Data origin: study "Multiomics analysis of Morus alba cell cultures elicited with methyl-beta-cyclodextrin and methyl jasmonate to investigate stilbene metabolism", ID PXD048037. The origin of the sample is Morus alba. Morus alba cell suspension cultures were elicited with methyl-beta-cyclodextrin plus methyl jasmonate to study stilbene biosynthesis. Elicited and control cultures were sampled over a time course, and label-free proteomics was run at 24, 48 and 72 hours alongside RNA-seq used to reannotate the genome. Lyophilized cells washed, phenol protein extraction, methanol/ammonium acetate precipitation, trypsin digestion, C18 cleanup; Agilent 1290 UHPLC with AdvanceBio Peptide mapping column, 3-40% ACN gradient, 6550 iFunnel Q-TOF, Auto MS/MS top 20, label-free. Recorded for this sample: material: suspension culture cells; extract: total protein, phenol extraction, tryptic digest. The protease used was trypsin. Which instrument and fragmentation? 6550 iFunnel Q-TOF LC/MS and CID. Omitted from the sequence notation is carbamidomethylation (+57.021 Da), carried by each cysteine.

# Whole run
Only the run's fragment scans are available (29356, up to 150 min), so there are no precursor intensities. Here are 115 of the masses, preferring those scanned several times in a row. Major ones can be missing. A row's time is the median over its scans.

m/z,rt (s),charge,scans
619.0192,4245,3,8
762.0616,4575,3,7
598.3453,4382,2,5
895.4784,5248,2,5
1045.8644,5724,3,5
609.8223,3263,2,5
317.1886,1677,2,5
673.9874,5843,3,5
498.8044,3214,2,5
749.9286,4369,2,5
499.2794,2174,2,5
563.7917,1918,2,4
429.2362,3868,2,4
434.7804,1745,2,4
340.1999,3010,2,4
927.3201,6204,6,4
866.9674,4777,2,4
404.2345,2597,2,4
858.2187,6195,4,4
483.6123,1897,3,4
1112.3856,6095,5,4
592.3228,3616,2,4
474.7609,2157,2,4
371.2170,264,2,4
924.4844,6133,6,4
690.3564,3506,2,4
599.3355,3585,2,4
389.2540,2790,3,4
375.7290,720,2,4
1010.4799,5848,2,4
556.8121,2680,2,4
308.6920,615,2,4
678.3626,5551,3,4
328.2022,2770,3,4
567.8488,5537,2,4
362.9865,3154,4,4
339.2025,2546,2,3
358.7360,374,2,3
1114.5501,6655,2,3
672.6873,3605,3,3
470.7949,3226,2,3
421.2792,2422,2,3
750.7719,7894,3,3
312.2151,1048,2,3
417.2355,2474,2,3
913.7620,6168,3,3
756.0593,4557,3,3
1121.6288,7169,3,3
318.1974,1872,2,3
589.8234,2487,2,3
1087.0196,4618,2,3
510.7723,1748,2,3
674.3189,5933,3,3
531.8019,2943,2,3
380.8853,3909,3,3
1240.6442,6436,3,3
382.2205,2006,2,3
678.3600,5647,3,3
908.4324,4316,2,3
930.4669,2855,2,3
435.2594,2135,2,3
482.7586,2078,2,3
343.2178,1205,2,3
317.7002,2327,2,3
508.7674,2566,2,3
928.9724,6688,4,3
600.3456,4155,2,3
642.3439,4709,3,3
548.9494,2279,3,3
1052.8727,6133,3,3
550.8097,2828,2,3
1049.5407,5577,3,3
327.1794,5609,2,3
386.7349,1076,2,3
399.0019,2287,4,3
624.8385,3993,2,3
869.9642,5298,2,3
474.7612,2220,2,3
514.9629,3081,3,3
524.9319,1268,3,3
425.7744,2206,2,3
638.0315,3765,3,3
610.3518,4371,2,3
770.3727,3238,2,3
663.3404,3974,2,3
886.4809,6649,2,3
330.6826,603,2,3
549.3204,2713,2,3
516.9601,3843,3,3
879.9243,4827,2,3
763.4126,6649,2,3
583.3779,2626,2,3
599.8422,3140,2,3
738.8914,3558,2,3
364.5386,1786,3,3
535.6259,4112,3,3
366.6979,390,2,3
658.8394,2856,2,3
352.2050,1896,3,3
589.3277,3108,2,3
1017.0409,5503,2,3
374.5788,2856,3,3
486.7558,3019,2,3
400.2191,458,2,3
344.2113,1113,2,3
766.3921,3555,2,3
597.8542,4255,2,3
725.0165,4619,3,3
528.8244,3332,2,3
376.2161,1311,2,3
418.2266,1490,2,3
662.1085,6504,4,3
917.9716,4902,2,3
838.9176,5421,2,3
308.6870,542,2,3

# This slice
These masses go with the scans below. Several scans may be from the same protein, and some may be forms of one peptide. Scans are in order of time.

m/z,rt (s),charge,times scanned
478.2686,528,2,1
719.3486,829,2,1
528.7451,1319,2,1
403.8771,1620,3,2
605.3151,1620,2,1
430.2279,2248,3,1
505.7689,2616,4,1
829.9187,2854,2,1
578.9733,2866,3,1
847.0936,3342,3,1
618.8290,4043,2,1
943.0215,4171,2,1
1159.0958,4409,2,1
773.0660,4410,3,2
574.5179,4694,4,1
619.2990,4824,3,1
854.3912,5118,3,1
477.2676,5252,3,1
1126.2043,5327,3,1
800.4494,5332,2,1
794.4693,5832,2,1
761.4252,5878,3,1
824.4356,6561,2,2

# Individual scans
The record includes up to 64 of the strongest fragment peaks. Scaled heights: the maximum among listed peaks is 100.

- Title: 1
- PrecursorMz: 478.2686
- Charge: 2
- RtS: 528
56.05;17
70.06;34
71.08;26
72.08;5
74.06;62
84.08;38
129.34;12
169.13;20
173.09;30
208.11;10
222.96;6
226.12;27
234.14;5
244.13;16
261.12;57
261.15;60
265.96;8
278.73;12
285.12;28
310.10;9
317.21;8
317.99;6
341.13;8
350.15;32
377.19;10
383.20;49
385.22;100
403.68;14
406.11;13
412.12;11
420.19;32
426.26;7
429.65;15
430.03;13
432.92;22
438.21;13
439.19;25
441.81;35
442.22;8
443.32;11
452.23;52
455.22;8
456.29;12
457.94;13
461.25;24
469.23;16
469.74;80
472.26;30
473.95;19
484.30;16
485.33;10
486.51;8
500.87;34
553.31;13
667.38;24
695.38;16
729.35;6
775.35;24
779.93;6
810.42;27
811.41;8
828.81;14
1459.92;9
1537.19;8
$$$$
Marked peaks:
- 261.15: y2 +NK
- 472.26: y4 +PN
- 385.22: b3 +RVE
- 484.30: b4 +V
- 695.38: b6 +PN
- 244.13: y2-NH3
- 455.22: y4-NH3
- 234.14: b4-NH3++
- 70.06: imm. P
- 72.08: imm. V
- 84.08: imm. K-NH3
Ranked matches: {"RVEVPNNK": "medium, 75%"}
Source protein: Far upstream element-binding protein 3 (L484_026110, W9RG82, Morus notabilis), if the peptide is right

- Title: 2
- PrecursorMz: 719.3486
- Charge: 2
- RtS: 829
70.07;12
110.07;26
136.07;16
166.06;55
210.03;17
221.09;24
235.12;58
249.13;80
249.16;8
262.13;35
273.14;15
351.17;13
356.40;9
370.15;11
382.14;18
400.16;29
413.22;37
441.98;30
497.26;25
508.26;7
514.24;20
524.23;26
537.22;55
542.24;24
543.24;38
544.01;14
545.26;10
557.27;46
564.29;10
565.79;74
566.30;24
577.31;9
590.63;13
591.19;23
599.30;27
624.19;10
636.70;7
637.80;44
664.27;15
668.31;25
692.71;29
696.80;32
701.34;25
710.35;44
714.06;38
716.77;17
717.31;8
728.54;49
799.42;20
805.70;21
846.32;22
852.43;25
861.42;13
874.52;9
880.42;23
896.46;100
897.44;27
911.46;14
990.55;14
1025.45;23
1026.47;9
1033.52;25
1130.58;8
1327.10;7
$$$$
Marked peaks:
- 413.22: y3 +HTR
- 799.42: y7
- 896.46: y8 +P
- 1033.52: y9 +H
- 1130.58: y10 +P
- 565.79: y10++
- 637.80: y12++ +GS
- 221.09: b2 +YG
- 542.24: b5 +SPH
- 1025.45: b10
- 508.26: y9-H2O++
- 557.27: y10-NH3++
- 524.23: b5-H2O
- 514.24: a5
- 710.35: parent-H2O++
- 70.07: imm. P
- 110.07: imm. H
- 136.07: imm. Y
Ranked matches: {"YGSPHPAVTDHTR": "high, 99%"}
Source protein: mitochondrial processing peptidase (L484_021009, W9QID6, Morus notabilis)

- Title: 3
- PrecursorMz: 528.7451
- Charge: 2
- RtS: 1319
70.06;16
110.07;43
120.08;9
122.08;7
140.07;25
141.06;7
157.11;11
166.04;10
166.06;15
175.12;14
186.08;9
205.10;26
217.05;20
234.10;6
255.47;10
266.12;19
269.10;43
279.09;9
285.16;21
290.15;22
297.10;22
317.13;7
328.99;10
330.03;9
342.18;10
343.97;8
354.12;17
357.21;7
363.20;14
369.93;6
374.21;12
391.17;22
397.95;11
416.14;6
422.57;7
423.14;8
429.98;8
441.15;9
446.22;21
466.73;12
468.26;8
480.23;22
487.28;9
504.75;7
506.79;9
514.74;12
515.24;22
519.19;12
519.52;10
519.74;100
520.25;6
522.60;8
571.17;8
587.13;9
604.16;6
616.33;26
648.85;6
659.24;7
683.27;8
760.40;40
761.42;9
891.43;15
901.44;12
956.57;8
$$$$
Marked peaks:
- 175.12: y1 +R
- 374.21: y3 +AQ
- 616.33: y5 +EL
- 760.40: y7 +GS
- 891.43: y8 +M
- 446.22: y8++
- 166.06: b1 +[Formyl]-H
- 297.10: b2 +M
- 354.12: b3 +G
- 441.15: b4 +S
- 683.27: b6 +EL
- 157.11: y1-H2O
- 285.16: y2-H2O
- 279.09: b2-H2O
- 423.14: b4-H2O
- 269.10: a2
- 519.74: parent-H2O++
- 110.07: imm. H
Ranked matches: {"[Formyl]-HMGSELAQR": "fairly high, 90%"}
Source protein: mitochondrial processing peptidase (L484_021009, W9QID6, Morus notabilis)

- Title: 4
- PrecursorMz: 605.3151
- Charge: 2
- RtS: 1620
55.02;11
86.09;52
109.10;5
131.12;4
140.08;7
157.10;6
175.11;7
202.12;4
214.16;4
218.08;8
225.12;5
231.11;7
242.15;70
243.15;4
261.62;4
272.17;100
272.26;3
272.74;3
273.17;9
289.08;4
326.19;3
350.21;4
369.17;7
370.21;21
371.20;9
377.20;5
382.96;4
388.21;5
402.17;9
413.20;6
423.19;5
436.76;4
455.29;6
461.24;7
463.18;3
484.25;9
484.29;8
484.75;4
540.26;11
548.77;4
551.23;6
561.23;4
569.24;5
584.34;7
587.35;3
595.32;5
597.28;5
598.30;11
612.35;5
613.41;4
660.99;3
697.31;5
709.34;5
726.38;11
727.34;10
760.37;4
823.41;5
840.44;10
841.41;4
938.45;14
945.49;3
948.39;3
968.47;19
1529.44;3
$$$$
Marked peaks:
- 272.17: y2 +PR
- 484.25: y4 +PD
- 598.30: y5 +N
- 727.34: y6 +E
- 840.44: y7 +L
- 968.47: y8 +Q
- 484.75: y8++
- 548.77: y9++ +Q
- 242.15: b2 +LQ
- 370.21: b3 +Q
- 726.38: b6 +LEN
- 938.45: b8 +PD
- 540.26: y9-NH3++
- 225.12: b2-NH3
- 595.32: b5-NH3
- 709.34: b6-NH3
- 214.16: a2
- 86.09: imm. L/I
Ranked matches: {"LQQLENPDPR": "high, 99%"}
Source protein: mitochondrial processing peptidase (L484_021009, W9QID6, Morus notabilis)

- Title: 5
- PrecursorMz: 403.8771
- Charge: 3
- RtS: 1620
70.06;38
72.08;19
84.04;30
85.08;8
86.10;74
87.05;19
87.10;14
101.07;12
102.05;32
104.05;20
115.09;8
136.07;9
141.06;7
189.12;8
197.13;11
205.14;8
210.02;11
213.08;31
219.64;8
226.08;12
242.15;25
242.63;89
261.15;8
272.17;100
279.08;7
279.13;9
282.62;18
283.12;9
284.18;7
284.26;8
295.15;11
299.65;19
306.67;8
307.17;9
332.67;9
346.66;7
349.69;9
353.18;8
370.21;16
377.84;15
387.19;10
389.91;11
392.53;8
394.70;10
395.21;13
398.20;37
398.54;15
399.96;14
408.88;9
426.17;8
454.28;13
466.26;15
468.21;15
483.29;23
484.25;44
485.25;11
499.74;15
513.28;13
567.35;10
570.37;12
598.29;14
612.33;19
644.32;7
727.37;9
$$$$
Same neutral mass as scan 4, at another charge and at about the same time. Recurring here: that scan's b2, b3, y2, y4 and y5.
Marked peaks:
- 272.17: y2 +PR
- 387.19: y3 +D
- 484.25: y4 +P
- 242.63: y4++
- 598.29: y5 +N
- 299.65: y5++
- 242.15: b2 +LQ
- 370.21: b3 +Q
- 483.29: b4 +L
- 612.33: b5 +E
- 353.18: b3-NH3
- 466.26: b4-NH3
- 398.20: parent-NH3+++
- 213.08: int. PD
- 70.06: imm. P
- 84.04: imm. E-H2O
- 86.10: imm. L/I
- 87.05: imm. N
- 87.10: imm. L/I isotope
Ranked matches: {"LQQLENPDPR": "high, 99%"}
Source protein: mitochondrial processing peptidase (L484_021009, W9QID6, Morus notabilis)

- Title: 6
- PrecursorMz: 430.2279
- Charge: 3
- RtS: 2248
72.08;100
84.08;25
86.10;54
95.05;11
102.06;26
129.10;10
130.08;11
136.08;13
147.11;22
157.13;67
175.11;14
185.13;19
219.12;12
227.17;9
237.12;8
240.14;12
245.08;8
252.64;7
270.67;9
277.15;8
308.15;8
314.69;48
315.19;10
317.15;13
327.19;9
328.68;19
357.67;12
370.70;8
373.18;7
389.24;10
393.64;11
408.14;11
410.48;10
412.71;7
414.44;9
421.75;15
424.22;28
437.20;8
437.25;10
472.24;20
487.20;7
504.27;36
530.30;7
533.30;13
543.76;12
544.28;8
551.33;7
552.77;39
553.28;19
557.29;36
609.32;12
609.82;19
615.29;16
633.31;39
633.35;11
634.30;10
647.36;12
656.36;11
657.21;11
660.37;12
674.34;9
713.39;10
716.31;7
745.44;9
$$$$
Marked peaks:
- 147.11: y1 +K
- 389.24: y3 +LE
- 504.27: y4 +D
- 252.64: y4++
- 633.31: y5 +E
- 317.15: y5++
- 552.77: y9++
- 609.32: y10++ +I
- 185.13: b2 +AI
- 557.29: b5 +KDE
- 656.36: b6 +V
- 130.08: y1-NH3
- 615.29: y5-H2O
- 308.15: y5-H2O++
- 543.76: y9-H2O++
- 157.13: a2
- 424.22: parent-H2O+++
- 472.24: int. KDEV
- 487.20: int. EDLE
- 72.08: imm. V
- 84.08: imm. K-NH3
- 86.10: imm. L/I
- 102.06: imm. E
Ranked matches: {"AIKDEVEDLEK": "high, 99%"}
Source protein: 5-methyltetrahydropteroyltriglutamate--homocysteine S-methyltransferase (L484_009365, W9R640, Morus notabilis)

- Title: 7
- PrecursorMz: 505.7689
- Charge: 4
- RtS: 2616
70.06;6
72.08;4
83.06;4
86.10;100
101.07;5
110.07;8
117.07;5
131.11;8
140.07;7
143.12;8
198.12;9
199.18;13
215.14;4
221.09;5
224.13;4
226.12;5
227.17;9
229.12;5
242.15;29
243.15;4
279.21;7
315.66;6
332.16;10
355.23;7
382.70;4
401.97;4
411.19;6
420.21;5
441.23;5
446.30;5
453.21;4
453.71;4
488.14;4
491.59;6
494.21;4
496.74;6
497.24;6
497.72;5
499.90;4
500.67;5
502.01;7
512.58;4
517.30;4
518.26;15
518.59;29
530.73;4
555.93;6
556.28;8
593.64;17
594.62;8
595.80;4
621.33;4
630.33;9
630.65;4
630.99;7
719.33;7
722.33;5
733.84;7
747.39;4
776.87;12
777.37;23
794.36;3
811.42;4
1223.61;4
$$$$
Marked peaks:
- 776.87: y13++
- 518.26: y13+++
- 555.93: y14+++ +I
- 593.64: y15+++ +L
- 242.15: b2 +IQ
- 355.23: b3 +L
- 630.33: y5-H2O
- 315.66: y5-H2O++
- 530.73: y9-NH3++
- 719.33: y12-H2O++
- 198.12: int. PQ-CO
- 226.12: int. PQ
- 70.06: imm. P
- 86.10: imm. L/I
- 101.07: imm. Q
- 110.07: imm. H
Ranked matches: {"IQLIPQHLQEGDESKER": "low, 60%"}
Source protein: Far upstream element-binding protein 3 (L484_026110, W9RG82, Morus notabilis), if the peptide is right

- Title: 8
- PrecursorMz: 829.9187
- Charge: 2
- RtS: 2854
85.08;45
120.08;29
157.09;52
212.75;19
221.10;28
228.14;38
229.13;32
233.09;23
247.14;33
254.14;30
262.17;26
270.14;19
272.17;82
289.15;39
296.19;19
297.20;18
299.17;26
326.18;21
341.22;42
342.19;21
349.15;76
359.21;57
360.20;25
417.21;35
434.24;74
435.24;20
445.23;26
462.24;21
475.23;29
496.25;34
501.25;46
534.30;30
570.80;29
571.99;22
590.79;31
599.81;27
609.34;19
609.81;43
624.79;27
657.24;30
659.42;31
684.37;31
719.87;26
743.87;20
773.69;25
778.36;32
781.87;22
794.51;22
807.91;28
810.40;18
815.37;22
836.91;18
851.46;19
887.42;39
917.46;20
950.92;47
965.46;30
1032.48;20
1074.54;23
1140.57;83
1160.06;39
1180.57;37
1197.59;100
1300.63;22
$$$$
Marked peaks:
- 272.17: y2 +PR
- 359.21: y3 +S
- 496.25: y4 +H
- 609.34: y5 +I
- 887.42: y7 +YD
- 1140.57: y10 +PGV
- 570.80: y10++
- 1197.59: y11 +G
- 684.37: y13++ +GI
- 719.87: y14++ +A
- 221.10: b2 +YG
- 349.15: b4 +AG
- 462.24: b5 +I
- 1300.63: b13
- 1180.57: y11-NH3
- 590.79: y11-NH3++
- 501.25: b6-H2O
- 917.46: b10-H2O
- 1032.48: b11-H2O
- 434.24: a5
- 417.21: int. PGVY
- 435.24: int. IHSP
Ranked matches: {"YGAGIGPGVYDIHSPR": "high, 99%"}
Source protein: 5-methyltetrahydropteroyltriglutamate--homocysteine S-methyltransferase (L484_009365, W9R640, Morus notabilis)

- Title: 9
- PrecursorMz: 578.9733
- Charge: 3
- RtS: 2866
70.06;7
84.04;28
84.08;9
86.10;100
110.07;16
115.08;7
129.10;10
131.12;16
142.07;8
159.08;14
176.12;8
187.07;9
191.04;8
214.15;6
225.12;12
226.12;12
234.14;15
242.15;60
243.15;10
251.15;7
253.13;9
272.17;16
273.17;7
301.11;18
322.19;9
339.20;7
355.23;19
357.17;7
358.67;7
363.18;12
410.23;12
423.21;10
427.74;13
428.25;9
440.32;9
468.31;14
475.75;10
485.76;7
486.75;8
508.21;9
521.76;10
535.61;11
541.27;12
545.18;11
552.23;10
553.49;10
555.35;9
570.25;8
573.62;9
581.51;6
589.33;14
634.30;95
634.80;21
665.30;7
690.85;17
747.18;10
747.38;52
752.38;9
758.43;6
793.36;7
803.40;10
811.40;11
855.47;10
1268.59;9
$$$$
Marked peaks:
- 234.14: y2 +SK
- 634.30: y11++
- 690.85: y12++ +I
- 747.38: y13++ +L
- 811.40: y14++ +Q
- 541.27: y14+++
- 242.15: b2 +IQ
- 355.23: b3 +L
- 468.31: b4 +I
- 129.10: y1-H2O
- 225.12: b2-NH3
- 214.15: a2
- 159.08: int. EG-CO
- 187.07: int. EG
- 251.15: int. HL
- 339.20: int. IPQ
- 363.18: int. PQH
- 70.06: imm. P
- 84.04: imm. E-H2O
- 86.10: imm. L/I
- 110.07: imm. H
Ranked matches: {"IQLIPQHLQEGDESK": "fairly high, 90%"}
Source protein: Far upstream element-binding protein 3 (L484_026110, W9RG82, Morus notabilis)

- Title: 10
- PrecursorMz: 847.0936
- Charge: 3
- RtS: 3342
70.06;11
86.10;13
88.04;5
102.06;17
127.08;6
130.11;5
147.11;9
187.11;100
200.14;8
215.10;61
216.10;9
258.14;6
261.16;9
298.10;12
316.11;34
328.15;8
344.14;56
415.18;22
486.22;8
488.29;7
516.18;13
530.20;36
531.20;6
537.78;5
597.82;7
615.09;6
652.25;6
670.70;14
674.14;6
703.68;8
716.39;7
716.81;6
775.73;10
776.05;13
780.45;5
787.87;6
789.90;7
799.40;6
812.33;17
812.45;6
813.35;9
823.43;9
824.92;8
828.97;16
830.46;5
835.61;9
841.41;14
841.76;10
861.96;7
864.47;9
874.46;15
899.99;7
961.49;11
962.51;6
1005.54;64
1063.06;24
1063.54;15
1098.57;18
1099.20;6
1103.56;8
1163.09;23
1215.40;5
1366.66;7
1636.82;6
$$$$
Marked peaks:
- 147.11: y1 +K
- 261.16: y2 +N
- 488.29: y4 +NI
- 716.39: y6 +LD
- 874.46: y8 +GT
- 961.49: y9 +S
- 864.47: y16++
- 899.99: y17++ +A
- 1005.54: y19++ +PN
- 1063.06: y20++ +D
- 1098.57: y21++ +A
- 1163.09: y22++ +E
- 215.10: b2 +DV
- 344.14: b3 +E
- 415.18: b4 +A
- 530.20: b5 +D
- 812.33: b8 +PNA
- 789.90: b15++
- 187.11: a2
- 841.41: parent-NH3+++
- 258.14: int. ISG
- 298.10: int. EAD-H2O
- 316.11: int. EAD
- 70.06: imm. P
- 86.10: imm. L/I
- 102.06: imm. E
Ranked matches: {"DVEADPNAATRPVEISGTLDNINK": "high, 99%"}
Source protein: Far upstream element-binding protein 3 (L484_026110, W9RG82, Morus notabilis)

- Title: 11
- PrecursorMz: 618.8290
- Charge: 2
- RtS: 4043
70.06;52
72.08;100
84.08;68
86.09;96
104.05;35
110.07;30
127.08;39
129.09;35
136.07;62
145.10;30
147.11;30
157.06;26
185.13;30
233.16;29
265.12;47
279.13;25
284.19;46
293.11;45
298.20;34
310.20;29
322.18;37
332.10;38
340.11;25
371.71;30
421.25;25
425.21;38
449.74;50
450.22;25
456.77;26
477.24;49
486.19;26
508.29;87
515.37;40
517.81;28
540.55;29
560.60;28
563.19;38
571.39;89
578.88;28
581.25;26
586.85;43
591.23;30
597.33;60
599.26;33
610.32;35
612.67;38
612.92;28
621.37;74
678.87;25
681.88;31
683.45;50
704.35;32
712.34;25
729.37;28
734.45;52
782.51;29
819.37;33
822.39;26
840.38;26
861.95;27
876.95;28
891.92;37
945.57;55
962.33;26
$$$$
Marked peaks:
- 421.25: y3 +VFR
- 508.29: y4 +S
- 621.37: y5 +L
- 734.45: y6 +L
- 517.81: y8++ +EK[Carbamyl]
- 332.10: b3 +SDE
- 729.37: b6 +K[Carbamyl]LL
- 486.19: b4-NH3
- 599.26: b5-NH3
- 610.32: parent-NH3++
- 72.08: imm. V
- 86.09: imm. L/I
Ranked matches: {"SDEK[Carbamyl]LLSVFR": "fairly high, 90%"}
Source protein: 5-methyltetrahydropteroyltriglutamate--homocysteine S-methyltransferase (L484_009365, W9R640, Morus notabilis)

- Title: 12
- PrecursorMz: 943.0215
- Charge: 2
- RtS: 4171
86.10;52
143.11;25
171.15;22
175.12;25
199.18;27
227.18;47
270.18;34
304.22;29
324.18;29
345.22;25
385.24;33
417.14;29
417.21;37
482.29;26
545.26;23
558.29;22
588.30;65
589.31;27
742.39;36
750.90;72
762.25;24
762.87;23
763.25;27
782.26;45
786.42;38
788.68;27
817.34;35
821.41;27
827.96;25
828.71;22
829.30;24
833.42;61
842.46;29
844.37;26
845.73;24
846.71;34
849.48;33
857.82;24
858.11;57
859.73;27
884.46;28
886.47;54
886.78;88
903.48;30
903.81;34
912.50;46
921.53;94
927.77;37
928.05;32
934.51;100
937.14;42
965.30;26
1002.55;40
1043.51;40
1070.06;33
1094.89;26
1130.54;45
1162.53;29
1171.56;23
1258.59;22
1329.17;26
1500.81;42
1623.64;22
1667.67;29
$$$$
Marked peaks:
- 175.12: y1 +R
- 345.22: y3 +GL
- 588.30: y5 +EN
- 903.48: y8 +TTL
- 1002.55: y9 +V
- 1500.81: y13
- 750.90: y13++
- 786.42: y14++ +A
- 886.47: y16++ +LS
- 227.18: b2 +IL
- 385.24: b4 +SA
- 482.29: b5 +P
- 742.39: y13-NH3++
- 821.41: y15-NH3++
- 199.18: a2
- 934.51: parent-NH3++
- 86.10: imm. L/I
Ranked matches: {"ILSAPETK[Carbamyl]VTTLENGLR": "low, 55%"}
Source protein: mitochondrial processing peptidase (L484_021009, W9QID6, Morus notabilis), if the peptide is right

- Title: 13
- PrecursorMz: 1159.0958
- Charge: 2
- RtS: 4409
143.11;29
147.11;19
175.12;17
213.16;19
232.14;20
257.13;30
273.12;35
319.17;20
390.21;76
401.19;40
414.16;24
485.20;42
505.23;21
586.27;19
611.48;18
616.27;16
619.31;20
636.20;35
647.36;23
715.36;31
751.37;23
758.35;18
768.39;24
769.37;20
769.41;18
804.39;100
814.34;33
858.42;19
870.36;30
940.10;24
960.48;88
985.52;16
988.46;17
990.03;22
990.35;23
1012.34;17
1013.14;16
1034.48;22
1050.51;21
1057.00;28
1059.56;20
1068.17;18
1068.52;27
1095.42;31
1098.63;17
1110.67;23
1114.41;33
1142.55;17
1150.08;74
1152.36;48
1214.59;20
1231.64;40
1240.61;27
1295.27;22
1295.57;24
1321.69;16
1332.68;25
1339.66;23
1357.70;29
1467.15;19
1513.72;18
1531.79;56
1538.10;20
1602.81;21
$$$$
Marked peaks:
- 175.12: y1 +R
- 319.17: y3 +GS
- 390.21: y4 +A
- 505.23: y5 +D
- 804.39: y7 +WI
- 960.48: y9 +GV
- 1059.56: y10 +V
- 1231.64: y12 +AT
- 1332.68: y13 +T
- 1531.79: y15 +AQ
- 1602.81: y16 +A
- 715.36: b7
- 1357.70: b14
- 1214.59: y12-NH3
- 768.39: b8-H2O
- 769.37: b8-NH3
- 1068.52: b11-H2O
- 1240.61: b13-H2O
- 1150.08: parent-H2O++
Ranked matches: {"VATESNLAAQTATVGVWIDAGSR": "high, 99%"}
Source protein: mitochondrial processing peptidase (L484_021009, W9QID6, Morus notabilis)

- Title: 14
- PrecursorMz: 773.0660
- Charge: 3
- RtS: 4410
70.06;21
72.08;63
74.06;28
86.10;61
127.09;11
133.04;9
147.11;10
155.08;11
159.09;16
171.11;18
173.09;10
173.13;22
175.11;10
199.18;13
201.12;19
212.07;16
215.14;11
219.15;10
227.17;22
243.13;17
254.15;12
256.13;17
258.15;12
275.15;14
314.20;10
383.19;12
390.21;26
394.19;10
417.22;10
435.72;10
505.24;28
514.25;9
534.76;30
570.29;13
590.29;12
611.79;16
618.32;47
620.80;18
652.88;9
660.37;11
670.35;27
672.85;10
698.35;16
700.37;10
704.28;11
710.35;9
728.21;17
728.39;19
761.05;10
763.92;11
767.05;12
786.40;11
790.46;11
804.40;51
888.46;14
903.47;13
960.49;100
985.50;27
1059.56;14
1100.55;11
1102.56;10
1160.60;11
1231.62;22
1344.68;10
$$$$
Same neutral mass as scan 13, in a different charge state and at about the same time. Recurring here: that scan's y4, y5, y7, y9 and y10.
Marked peaks:
- 390.21: y4
- 505.24: y5 +D
- 618.32: y6 +I
- 804.40: y7 +W
- 903.47: y8 +V
- 960.49: y9 +G
- 1059.56: y10 +V
- 1160.60: y11 +T
- 171.11: b2 +VA
- 786.40: b8
- 985.50: b10 +AQ
- 394.19: y7-NH3++
- 1100.55: y22-H2O++
- 254.15: b3-H2O
- 383.19: b4-H2O
- 698.35: b7-NH3
- 767.05: parent-H2O+++
- 173.13: int. TV-CO
- 201.12: int. TV
- 72.08: imm. V
- 74.06: imm. T
- 86.10: imm. L/I
Ranked matches: {"VATESNLAAQTATVGVWIDAGSR": "high, 99%"}
Source protein: mitochondrial processing peptidase (L484_021009, W9QID6, Morus notabilis)

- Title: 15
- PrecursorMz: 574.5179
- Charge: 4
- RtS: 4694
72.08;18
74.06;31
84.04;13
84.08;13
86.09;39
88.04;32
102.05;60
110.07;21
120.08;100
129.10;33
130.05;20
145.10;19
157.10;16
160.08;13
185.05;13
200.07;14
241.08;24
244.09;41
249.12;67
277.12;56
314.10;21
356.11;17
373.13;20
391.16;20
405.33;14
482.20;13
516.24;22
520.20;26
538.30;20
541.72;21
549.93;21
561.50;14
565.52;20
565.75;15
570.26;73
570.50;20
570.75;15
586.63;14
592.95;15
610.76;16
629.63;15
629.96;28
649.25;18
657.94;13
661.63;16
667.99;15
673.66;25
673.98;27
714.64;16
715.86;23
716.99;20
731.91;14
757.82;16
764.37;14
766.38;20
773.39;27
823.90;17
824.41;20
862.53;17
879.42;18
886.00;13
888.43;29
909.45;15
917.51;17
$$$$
Marked peaks:
- 538.30: y4
- 917.51: y7 +LEH
- 715.86: y12++
- 773.39: y13++ +N[Deamidated]
- 823.90: y14++ +T
- 888.43: y15++ +E
- 673.66: y17+++ +NE
- 277.12: b2 +FE
- 391.16: b3 +N
- 520.20: b4 +E
- 649.25: b5 +E
- 716.99: b18+++
- 764.37: y13-H2O++
- 879.42: y15-H2O++
- 249.12: a2
- 570.26: parent-NH3++++
- 86.09: imm. L/I
- 110.07: imm. H
- 120.08: imm. F
- 824.41: y14++ isotope
Ranked matches: {"FENEETN[Deamidated]GTAHFLEHMIFK": "fairly high, 90%"}
Source protein: mitochondrial processing peptidase (L484_021009, W9QID6, Morus notabilis)

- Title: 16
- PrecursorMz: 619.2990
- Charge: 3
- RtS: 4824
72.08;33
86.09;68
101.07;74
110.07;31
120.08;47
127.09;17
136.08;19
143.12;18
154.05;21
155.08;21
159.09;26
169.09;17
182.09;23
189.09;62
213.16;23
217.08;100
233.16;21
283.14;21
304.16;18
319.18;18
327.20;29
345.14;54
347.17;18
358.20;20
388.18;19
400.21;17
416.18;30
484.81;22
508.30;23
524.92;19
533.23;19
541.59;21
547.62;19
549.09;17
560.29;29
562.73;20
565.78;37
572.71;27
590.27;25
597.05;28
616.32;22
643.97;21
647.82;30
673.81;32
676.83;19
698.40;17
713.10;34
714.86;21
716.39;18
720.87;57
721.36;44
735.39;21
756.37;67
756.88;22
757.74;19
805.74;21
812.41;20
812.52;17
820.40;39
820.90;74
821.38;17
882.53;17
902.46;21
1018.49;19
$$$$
Marked peaks:
- 716.39: y6
- 902.46: y7 +W
- 565.78: y9++ +LD
- 756.37: y12++ +AFY
- 820.40: y13++ +Q
- 217.08: b2 +SE
- 345.14: b3 +Q
- 416.18: b4 +A
- 821.38: b7-H2O
- 189.09: a2
- 347.17: int. QAF
- 72.08: imm. V
- 86.09: imm. L/I
- 101.07: imm. Q
- 110.07: imm. H
- 120.08: imm. F
- 136.08: imm. Y
- 159.09: imm. W
- 820.90: y13++ isotope
Ranked matches: {"SEQAFYLDWAVHSFR": "fairly high, 90%"}
Source protein: a variant or close relative of 5-methyltetrahydropteroyltriglutamate--homocysteine S-methyltransferase (L484_009365, W9R640, Morus notabilis)

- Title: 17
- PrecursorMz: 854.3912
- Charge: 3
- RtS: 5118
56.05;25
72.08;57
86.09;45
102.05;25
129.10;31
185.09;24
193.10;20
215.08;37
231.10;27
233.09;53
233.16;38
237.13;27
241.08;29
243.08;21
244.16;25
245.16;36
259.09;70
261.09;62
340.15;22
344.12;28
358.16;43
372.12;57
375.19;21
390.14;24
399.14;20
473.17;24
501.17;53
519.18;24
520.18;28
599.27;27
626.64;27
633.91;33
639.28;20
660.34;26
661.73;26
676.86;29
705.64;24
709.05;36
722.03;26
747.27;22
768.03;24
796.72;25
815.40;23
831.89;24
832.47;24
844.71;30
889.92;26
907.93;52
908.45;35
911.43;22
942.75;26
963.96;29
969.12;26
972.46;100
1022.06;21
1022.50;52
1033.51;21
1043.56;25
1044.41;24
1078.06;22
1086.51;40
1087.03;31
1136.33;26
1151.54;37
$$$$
Marked peaks:
- 237.13: y2 +AF
- 911.43: y8
- 815.40: y14++
- 907.93: y16++ +GQ
- 972.46: y17++ +E
- 1086.51: y19++ +EV
- 261.09: b2 +EM
- 519.18: b4 +EE
- 963.96: y17-NH3++
- 243.08: b2-H2O
- 372.12: b3-H2O
- 501.17: b4-H2O
- 102.05: a1
- 233.09: a2
- 340.15: int. EEV-H2O
- 358.16: int. EEV
- 72.08: imm. V
- 86.09: imm. L/I
Ranked matches: {"EMEEVEGQTEEVIFDHLHATAF": "fairly high, 90%"}
Source protein: mitochondrial processing peptidase (L484_021009, W9QID6, Morus notabilis)

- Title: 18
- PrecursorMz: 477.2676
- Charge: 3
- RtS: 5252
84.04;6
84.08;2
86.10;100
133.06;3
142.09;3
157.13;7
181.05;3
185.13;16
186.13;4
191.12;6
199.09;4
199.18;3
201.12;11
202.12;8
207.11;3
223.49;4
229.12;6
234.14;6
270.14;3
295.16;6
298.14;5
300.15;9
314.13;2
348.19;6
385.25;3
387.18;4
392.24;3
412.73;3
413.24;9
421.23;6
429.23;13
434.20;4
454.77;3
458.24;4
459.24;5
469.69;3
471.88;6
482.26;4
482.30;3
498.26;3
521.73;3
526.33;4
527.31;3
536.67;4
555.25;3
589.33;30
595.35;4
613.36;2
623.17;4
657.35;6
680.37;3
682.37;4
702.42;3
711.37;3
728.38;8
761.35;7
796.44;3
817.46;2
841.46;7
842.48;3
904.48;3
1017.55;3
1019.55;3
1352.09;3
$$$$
Marked peaks:
- 348.19: y3 +NSK
- 589.33: y5 +LQ
- 295.16: y5++
- 702.42: y6 +I
- 817.46: y7 +D
- 904.48: y8 +S
- 1017.55: y9 +L
- 185.13: b2 +AL
- 300.15: b3 +D
- 413.24: b4 +I
- 526.33: b5 +L
- 613.36: b6 +S
- 728.38: b7 +D
- 841.46: b8 +I
- 458.24: y4-H2O
- 595.35: b6-H2O
- 157.13: a2
- 385.25: a4
- 201.12: int. LS
- 229.12: int. LD
- 429.23: int. DILS
- 86.10: imm. L/I
Ranked matches: {"ALDILSDILQNSK": "high, 99%"}
Source protein: mitochondrial processing peptidase (L484_021009, W9QID6, Morus notabilis)

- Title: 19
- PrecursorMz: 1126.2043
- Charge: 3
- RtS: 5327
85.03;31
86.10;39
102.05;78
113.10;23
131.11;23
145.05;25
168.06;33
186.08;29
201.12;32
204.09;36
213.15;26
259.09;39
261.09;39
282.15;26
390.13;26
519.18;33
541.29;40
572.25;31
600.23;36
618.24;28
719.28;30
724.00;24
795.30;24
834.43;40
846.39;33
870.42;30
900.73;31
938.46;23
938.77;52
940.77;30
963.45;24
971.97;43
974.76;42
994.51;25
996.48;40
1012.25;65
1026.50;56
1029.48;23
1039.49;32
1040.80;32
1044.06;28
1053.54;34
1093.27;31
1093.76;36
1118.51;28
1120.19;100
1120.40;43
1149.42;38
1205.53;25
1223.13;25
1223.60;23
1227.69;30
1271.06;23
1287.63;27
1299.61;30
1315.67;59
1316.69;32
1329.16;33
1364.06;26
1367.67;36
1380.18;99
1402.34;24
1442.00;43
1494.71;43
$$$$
Compared with scan 17, the neutral mass is about 815.44 Da heavier. Recurring here: that scan's b2 and b4. Shifted by that mass, divided by the ion's charge: that scan's y14++ to 1223.13 (y21++ here), y16++ to 1315.67 (y23++ here), y17++ to 1380.18 (y24++ here).
Marked peaks:
- 834.43: y7
- 1223.13: y21++
- 1315.67: y23++ +GQ
- 1380.18: y24++ +E
- 1039.49: y27+++ +EEV
- 261.09: b2 +EM
- 390.13: b3 +E
- 519.18: b4 +E
- 618.24: b5 +V
- 600.23: b5-H2O
- 102.05: a1
- 1120.19: parent-H2O+++
- 86.10: imm. L/I
Ranked matches: {"EMEEVEGQTEEVIFDHLHATAFQYTPLGR": "fairly high, 90%"}
Source protein: mitochondrial processing peptidase (L484_021009, W9QID6, Morus notabilis)

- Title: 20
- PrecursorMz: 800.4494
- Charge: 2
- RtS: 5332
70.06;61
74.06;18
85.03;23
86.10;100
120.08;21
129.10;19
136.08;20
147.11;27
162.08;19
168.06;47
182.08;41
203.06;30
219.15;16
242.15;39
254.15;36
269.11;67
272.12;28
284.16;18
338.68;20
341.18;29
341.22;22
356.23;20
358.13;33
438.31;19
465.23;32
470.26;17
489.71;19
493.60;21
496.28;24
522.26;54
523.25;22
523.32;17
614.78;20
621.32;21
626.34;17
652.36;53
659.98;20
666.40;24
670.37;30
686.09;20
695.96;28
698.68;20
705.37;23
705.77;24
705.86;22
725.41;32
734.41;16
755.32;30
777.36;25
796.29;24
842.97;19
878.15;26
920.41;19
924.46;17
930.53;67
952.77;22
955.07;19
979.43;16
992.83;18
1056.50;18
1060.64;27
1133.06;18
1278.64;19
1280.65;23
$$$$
Marked peaks:
- 182.08: y1 +Y
- 269.11: y2 +S
- 465.23: y4 +PV
- 522.26: y5 +G
- 621.32: y6 +V
- 734.41: y7 +L
- 930.53: y9 +PV
- 242.15: b3 +ALG
- 341.22: b4 +V
- 470.26: b5 +E
- 670.37: b7 +TV
- 652.36: b7-H2O
- 1060.64: b11-H2O
- 254.15: int. VGP
- 284.16: int. PVS
- 70.06: imm. P
- 86.10: imm. L/I
- 136.08: imm. Y
Ranked matches: {"ALGVETVPVLVGPVSY": "high, 99%"}
Source protein: 5-methyltetrahydropteroyltriglutamate--homocysteine S-methyltransferase (L484_009365, W9R640, Morus notabilis)

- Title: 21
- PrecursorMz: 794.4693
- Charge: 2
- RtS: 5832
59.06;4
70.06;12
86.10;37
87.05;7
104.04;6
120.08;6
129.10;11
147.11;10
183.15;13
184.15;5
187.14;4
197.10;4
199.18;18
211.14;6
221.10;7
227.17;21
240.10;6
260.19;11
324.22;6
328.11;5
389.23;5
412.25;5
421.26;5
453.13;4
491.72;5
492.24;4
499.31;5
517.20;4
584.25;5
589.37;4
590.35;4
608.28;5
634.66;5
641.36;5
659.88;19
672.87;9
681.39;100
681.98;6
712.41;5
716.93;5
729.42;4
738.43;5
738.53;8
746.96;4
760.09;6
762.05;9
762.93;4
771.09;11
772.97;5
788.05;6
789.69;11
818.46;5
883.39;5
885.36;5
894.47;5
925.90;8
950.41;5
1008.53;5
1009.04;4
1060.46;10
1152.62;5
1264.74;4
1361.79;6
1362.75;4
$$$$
Marked peaks: no assignments
Ranked matches: unidentified

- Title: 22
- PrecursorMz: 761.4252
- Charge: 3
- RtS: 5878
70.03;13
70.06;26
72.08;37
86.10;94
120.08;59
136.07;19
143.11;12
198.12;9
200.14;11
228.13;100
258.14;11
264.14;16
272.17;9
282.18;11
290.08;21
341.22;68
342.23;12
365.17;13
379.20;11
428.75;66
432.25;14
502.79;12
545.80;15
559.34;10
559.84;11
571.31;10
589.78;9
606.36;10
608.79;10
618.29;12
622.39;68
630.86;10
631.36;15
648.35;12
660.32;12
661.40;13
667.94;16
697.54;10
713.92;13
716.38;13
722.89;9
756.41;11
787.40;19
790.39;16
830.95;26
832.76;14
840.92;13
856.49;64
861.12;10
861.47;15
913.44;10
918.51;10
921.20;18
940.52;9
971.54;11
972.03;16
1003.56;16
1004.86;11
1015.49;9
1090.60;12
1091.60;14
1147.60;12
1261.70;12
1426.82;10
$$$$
Marked peaks:
- 856.49: y7
- 428.75: y7++
- 1003.56: y8 +F
- 1090.60: y9 +S
- 545.80: y9++
- 1147.60: y10 +G
- 630.86: y11++ +I
- 830.95: y15++
- 971.54: y18++ +PAL
- 228.13: b2 +LN
- 341.22: b3 +L
- 622.39: b6 +PAL
- 1426.82: b14
- 722.89: y13-H2O++
- 1261.70: b13-H2O
- 200.14: a2
- 258.14: int. IGS
- 282.18: int. LPA
- 571.31: int. PTTTIG
- 70.06: imm. P
- 86.10: imm. L/I
- 120.08: imm. F
- 631.36: y11++ isotope
- 1091.60: y9 isotope
Ranked matches: {"LNLPALPTTTIGSFPQTLELR": "fairly high, 90%"}
Source protein: 5-methyltetrahydropteroyltriglutamate--homocysteine S-methyltransferase (L484_009365, W9R640, Morus notabilis)

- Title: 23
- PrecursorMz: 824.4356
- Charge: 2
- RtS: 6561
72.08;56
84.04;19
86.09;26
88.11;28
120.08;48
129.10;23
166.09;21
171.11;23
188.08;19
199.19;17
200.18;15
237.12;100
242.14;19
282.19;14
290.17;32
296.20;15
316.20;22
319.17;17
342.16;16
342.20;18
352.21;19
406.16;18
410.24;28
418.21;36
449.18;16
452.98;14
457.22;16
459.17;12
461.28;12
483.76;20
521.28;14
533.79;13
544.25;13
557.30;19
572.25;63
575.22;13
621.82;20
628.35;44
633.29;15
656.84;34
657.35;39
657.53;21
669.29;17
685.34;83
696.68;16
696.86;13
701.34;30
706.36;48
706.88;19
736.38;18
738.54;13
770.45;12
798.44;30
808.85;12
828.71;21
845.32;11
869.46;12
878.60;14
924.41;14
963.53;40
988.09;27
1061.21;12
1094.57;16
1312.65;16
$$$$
Marked peaks:
- 166.09: y1 +F
- 237.12: y2 +A
- 963.53: y9
- 342.20: b3 +IID
- 457.22: b4 +D
- 572.25: b5 +D
- 685.34: b6 +I
- 1094.57: b10
- 1312.65: b12 +FA
- 736.38: y7-NH3
- 410.24: int. PLAQ
- 418.21: int. AQFA
- 459.17: int. IDDD
- 628.35: int. PLAQFA
- 72.08: imm. V
- 84.04: imm. Q-NH3
- 86.09: imm. L/I
- 120.08: imm. F
Ranked matches: {"IIDDDIPLAQFAVAF": "high, 99%"}
Source protein: mitochondrial processing peptidase (L484_021009, W9QID6, Morus notabilis)

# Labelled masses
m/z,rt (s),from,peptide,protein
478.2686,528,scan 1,RVEVPNNK (uncertain),"Far upstream element-binding protein 3 (W9RG82), if the peptide is right"
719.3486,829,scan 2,YGSPHPAVTDHTR,mitochondrial processing peptidase (W9QID6)
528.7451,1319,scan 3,[Formyl]-HMGSELAQR,mitochondrial processing peptidase (W9QID6)
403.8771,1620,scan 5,LQQLENPDPR,mitochondrial processing peptidase (W9QID6)
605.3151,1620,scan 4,LQQLENPDPR,mitochondrial processing peptidase (W9QID6)
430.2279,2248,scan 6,AIKDEVEDLEK,5-methyltetrahydropteroyltriglutamate--homocysteine S-methyltransferase (W9R640)
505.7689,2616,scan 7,IQLIPQHLQEGDESKER (uncertain),"Far upstream element-binding protein 3 (W9RG82), if the peptide is right"
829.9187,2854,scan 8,YGAGIGPGVYDIHSPR,5-methyltetrahydropteroyltriglutamate--homocysteine S-methyltransferase (W9R640)
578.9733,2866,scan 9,IQLIPQHLQEGDESK,Far upstream element-binding protein 3 (W9RG82)
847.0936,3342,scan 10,DVEADPNAATRPVEISGTLDNINK,Far upstream element-binding protein 3 (W9RG82)
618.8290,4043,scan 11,SDEK[Carbamyl]LLSVFR,5-methyltetrahydropteroyltriglutamate--homocysteine S-methyltransferase (W9R640)
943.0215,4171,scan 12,ILSAPETK[Carbamyl]VTTLENGLR (uncertain),"mitochondrial processing peptidase (W9QID6), if the peptide is right"
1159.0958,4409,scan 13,VATESNLAAQTATVGVWIDAGSR,mitochondrial processing peptidase (W9QID6)
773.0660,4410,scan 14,VATESNLAAQTATVGVWIDAGSR,mitochondrial processing peptidase (W9QID6)
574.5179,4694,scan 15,FENEETN[Deamidated]GTAHFLEHMIFK,mitochondrial processing peptidase (W9QID6)
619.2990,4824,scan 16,SEQAFYLDWAVHSFR,a variant or close relative of 5-methyltetrahydropteroyltriglutamate--homocysteine S-methyltransferase (W9R640)
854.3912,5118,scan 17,EMEEVEGQTEEVIFDHLHATAF,mitochondrial processing peptidase (W9QID6)
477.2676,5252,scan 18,ALDILSDILQNSK,mitochondrial processing peptidase (W9QID6)
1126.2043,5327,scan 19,EMEEVEGQTEEVIFDHLHATAFQYTPLGR,mitochondrial processing peptidase (W9QID6)
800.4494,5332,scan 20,ALGVETVPVLVGPVSY,5-methyltetrahydropteroyltriglutamate--homocysteine S-methyltransferase (W9R640)
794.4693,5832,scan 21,unknown,-
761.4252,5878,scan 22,LNLPALPTTTIGSFPQTLELR,5-methyltetrahydropteroyltriglutamate--homocysteine S-methyltransferase (W9R640)
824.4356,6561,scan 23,IIDDDIPLAQFAVAF,mitochondrial processing peptidase (W9QID6)

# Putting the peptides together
- Scans 2, 3, 4, 5, 13, 14, 15, 17, 18, 19 and 23: 9 peptides of mitochondrial processing peptidase (L484_021009, W9QID6, Morus notabilis). These scans cover residues 68-77, 81-93, 111-152, 196-208, 224-252, 331-345 and 377-385 of its 534 residues. Scan 12 may belong here too.
- Scans 6, 8, 11, 16, 20 and 22: 6 peptides of 5-methyltetrahydropteroyltriglutamate--homocysteine S-methyltransferase (L484_009365, W9R640, Morus notabilis) or of its close relatives.
- Scans 9 and 10: 2 peptides of Far upstream element-binding protein 3 (L484_026110, W9RG82, Morus notabilis). These scans cover residues 211-234 and 302-316 of its 761 residues. Scans 1 and 7 may belong here too.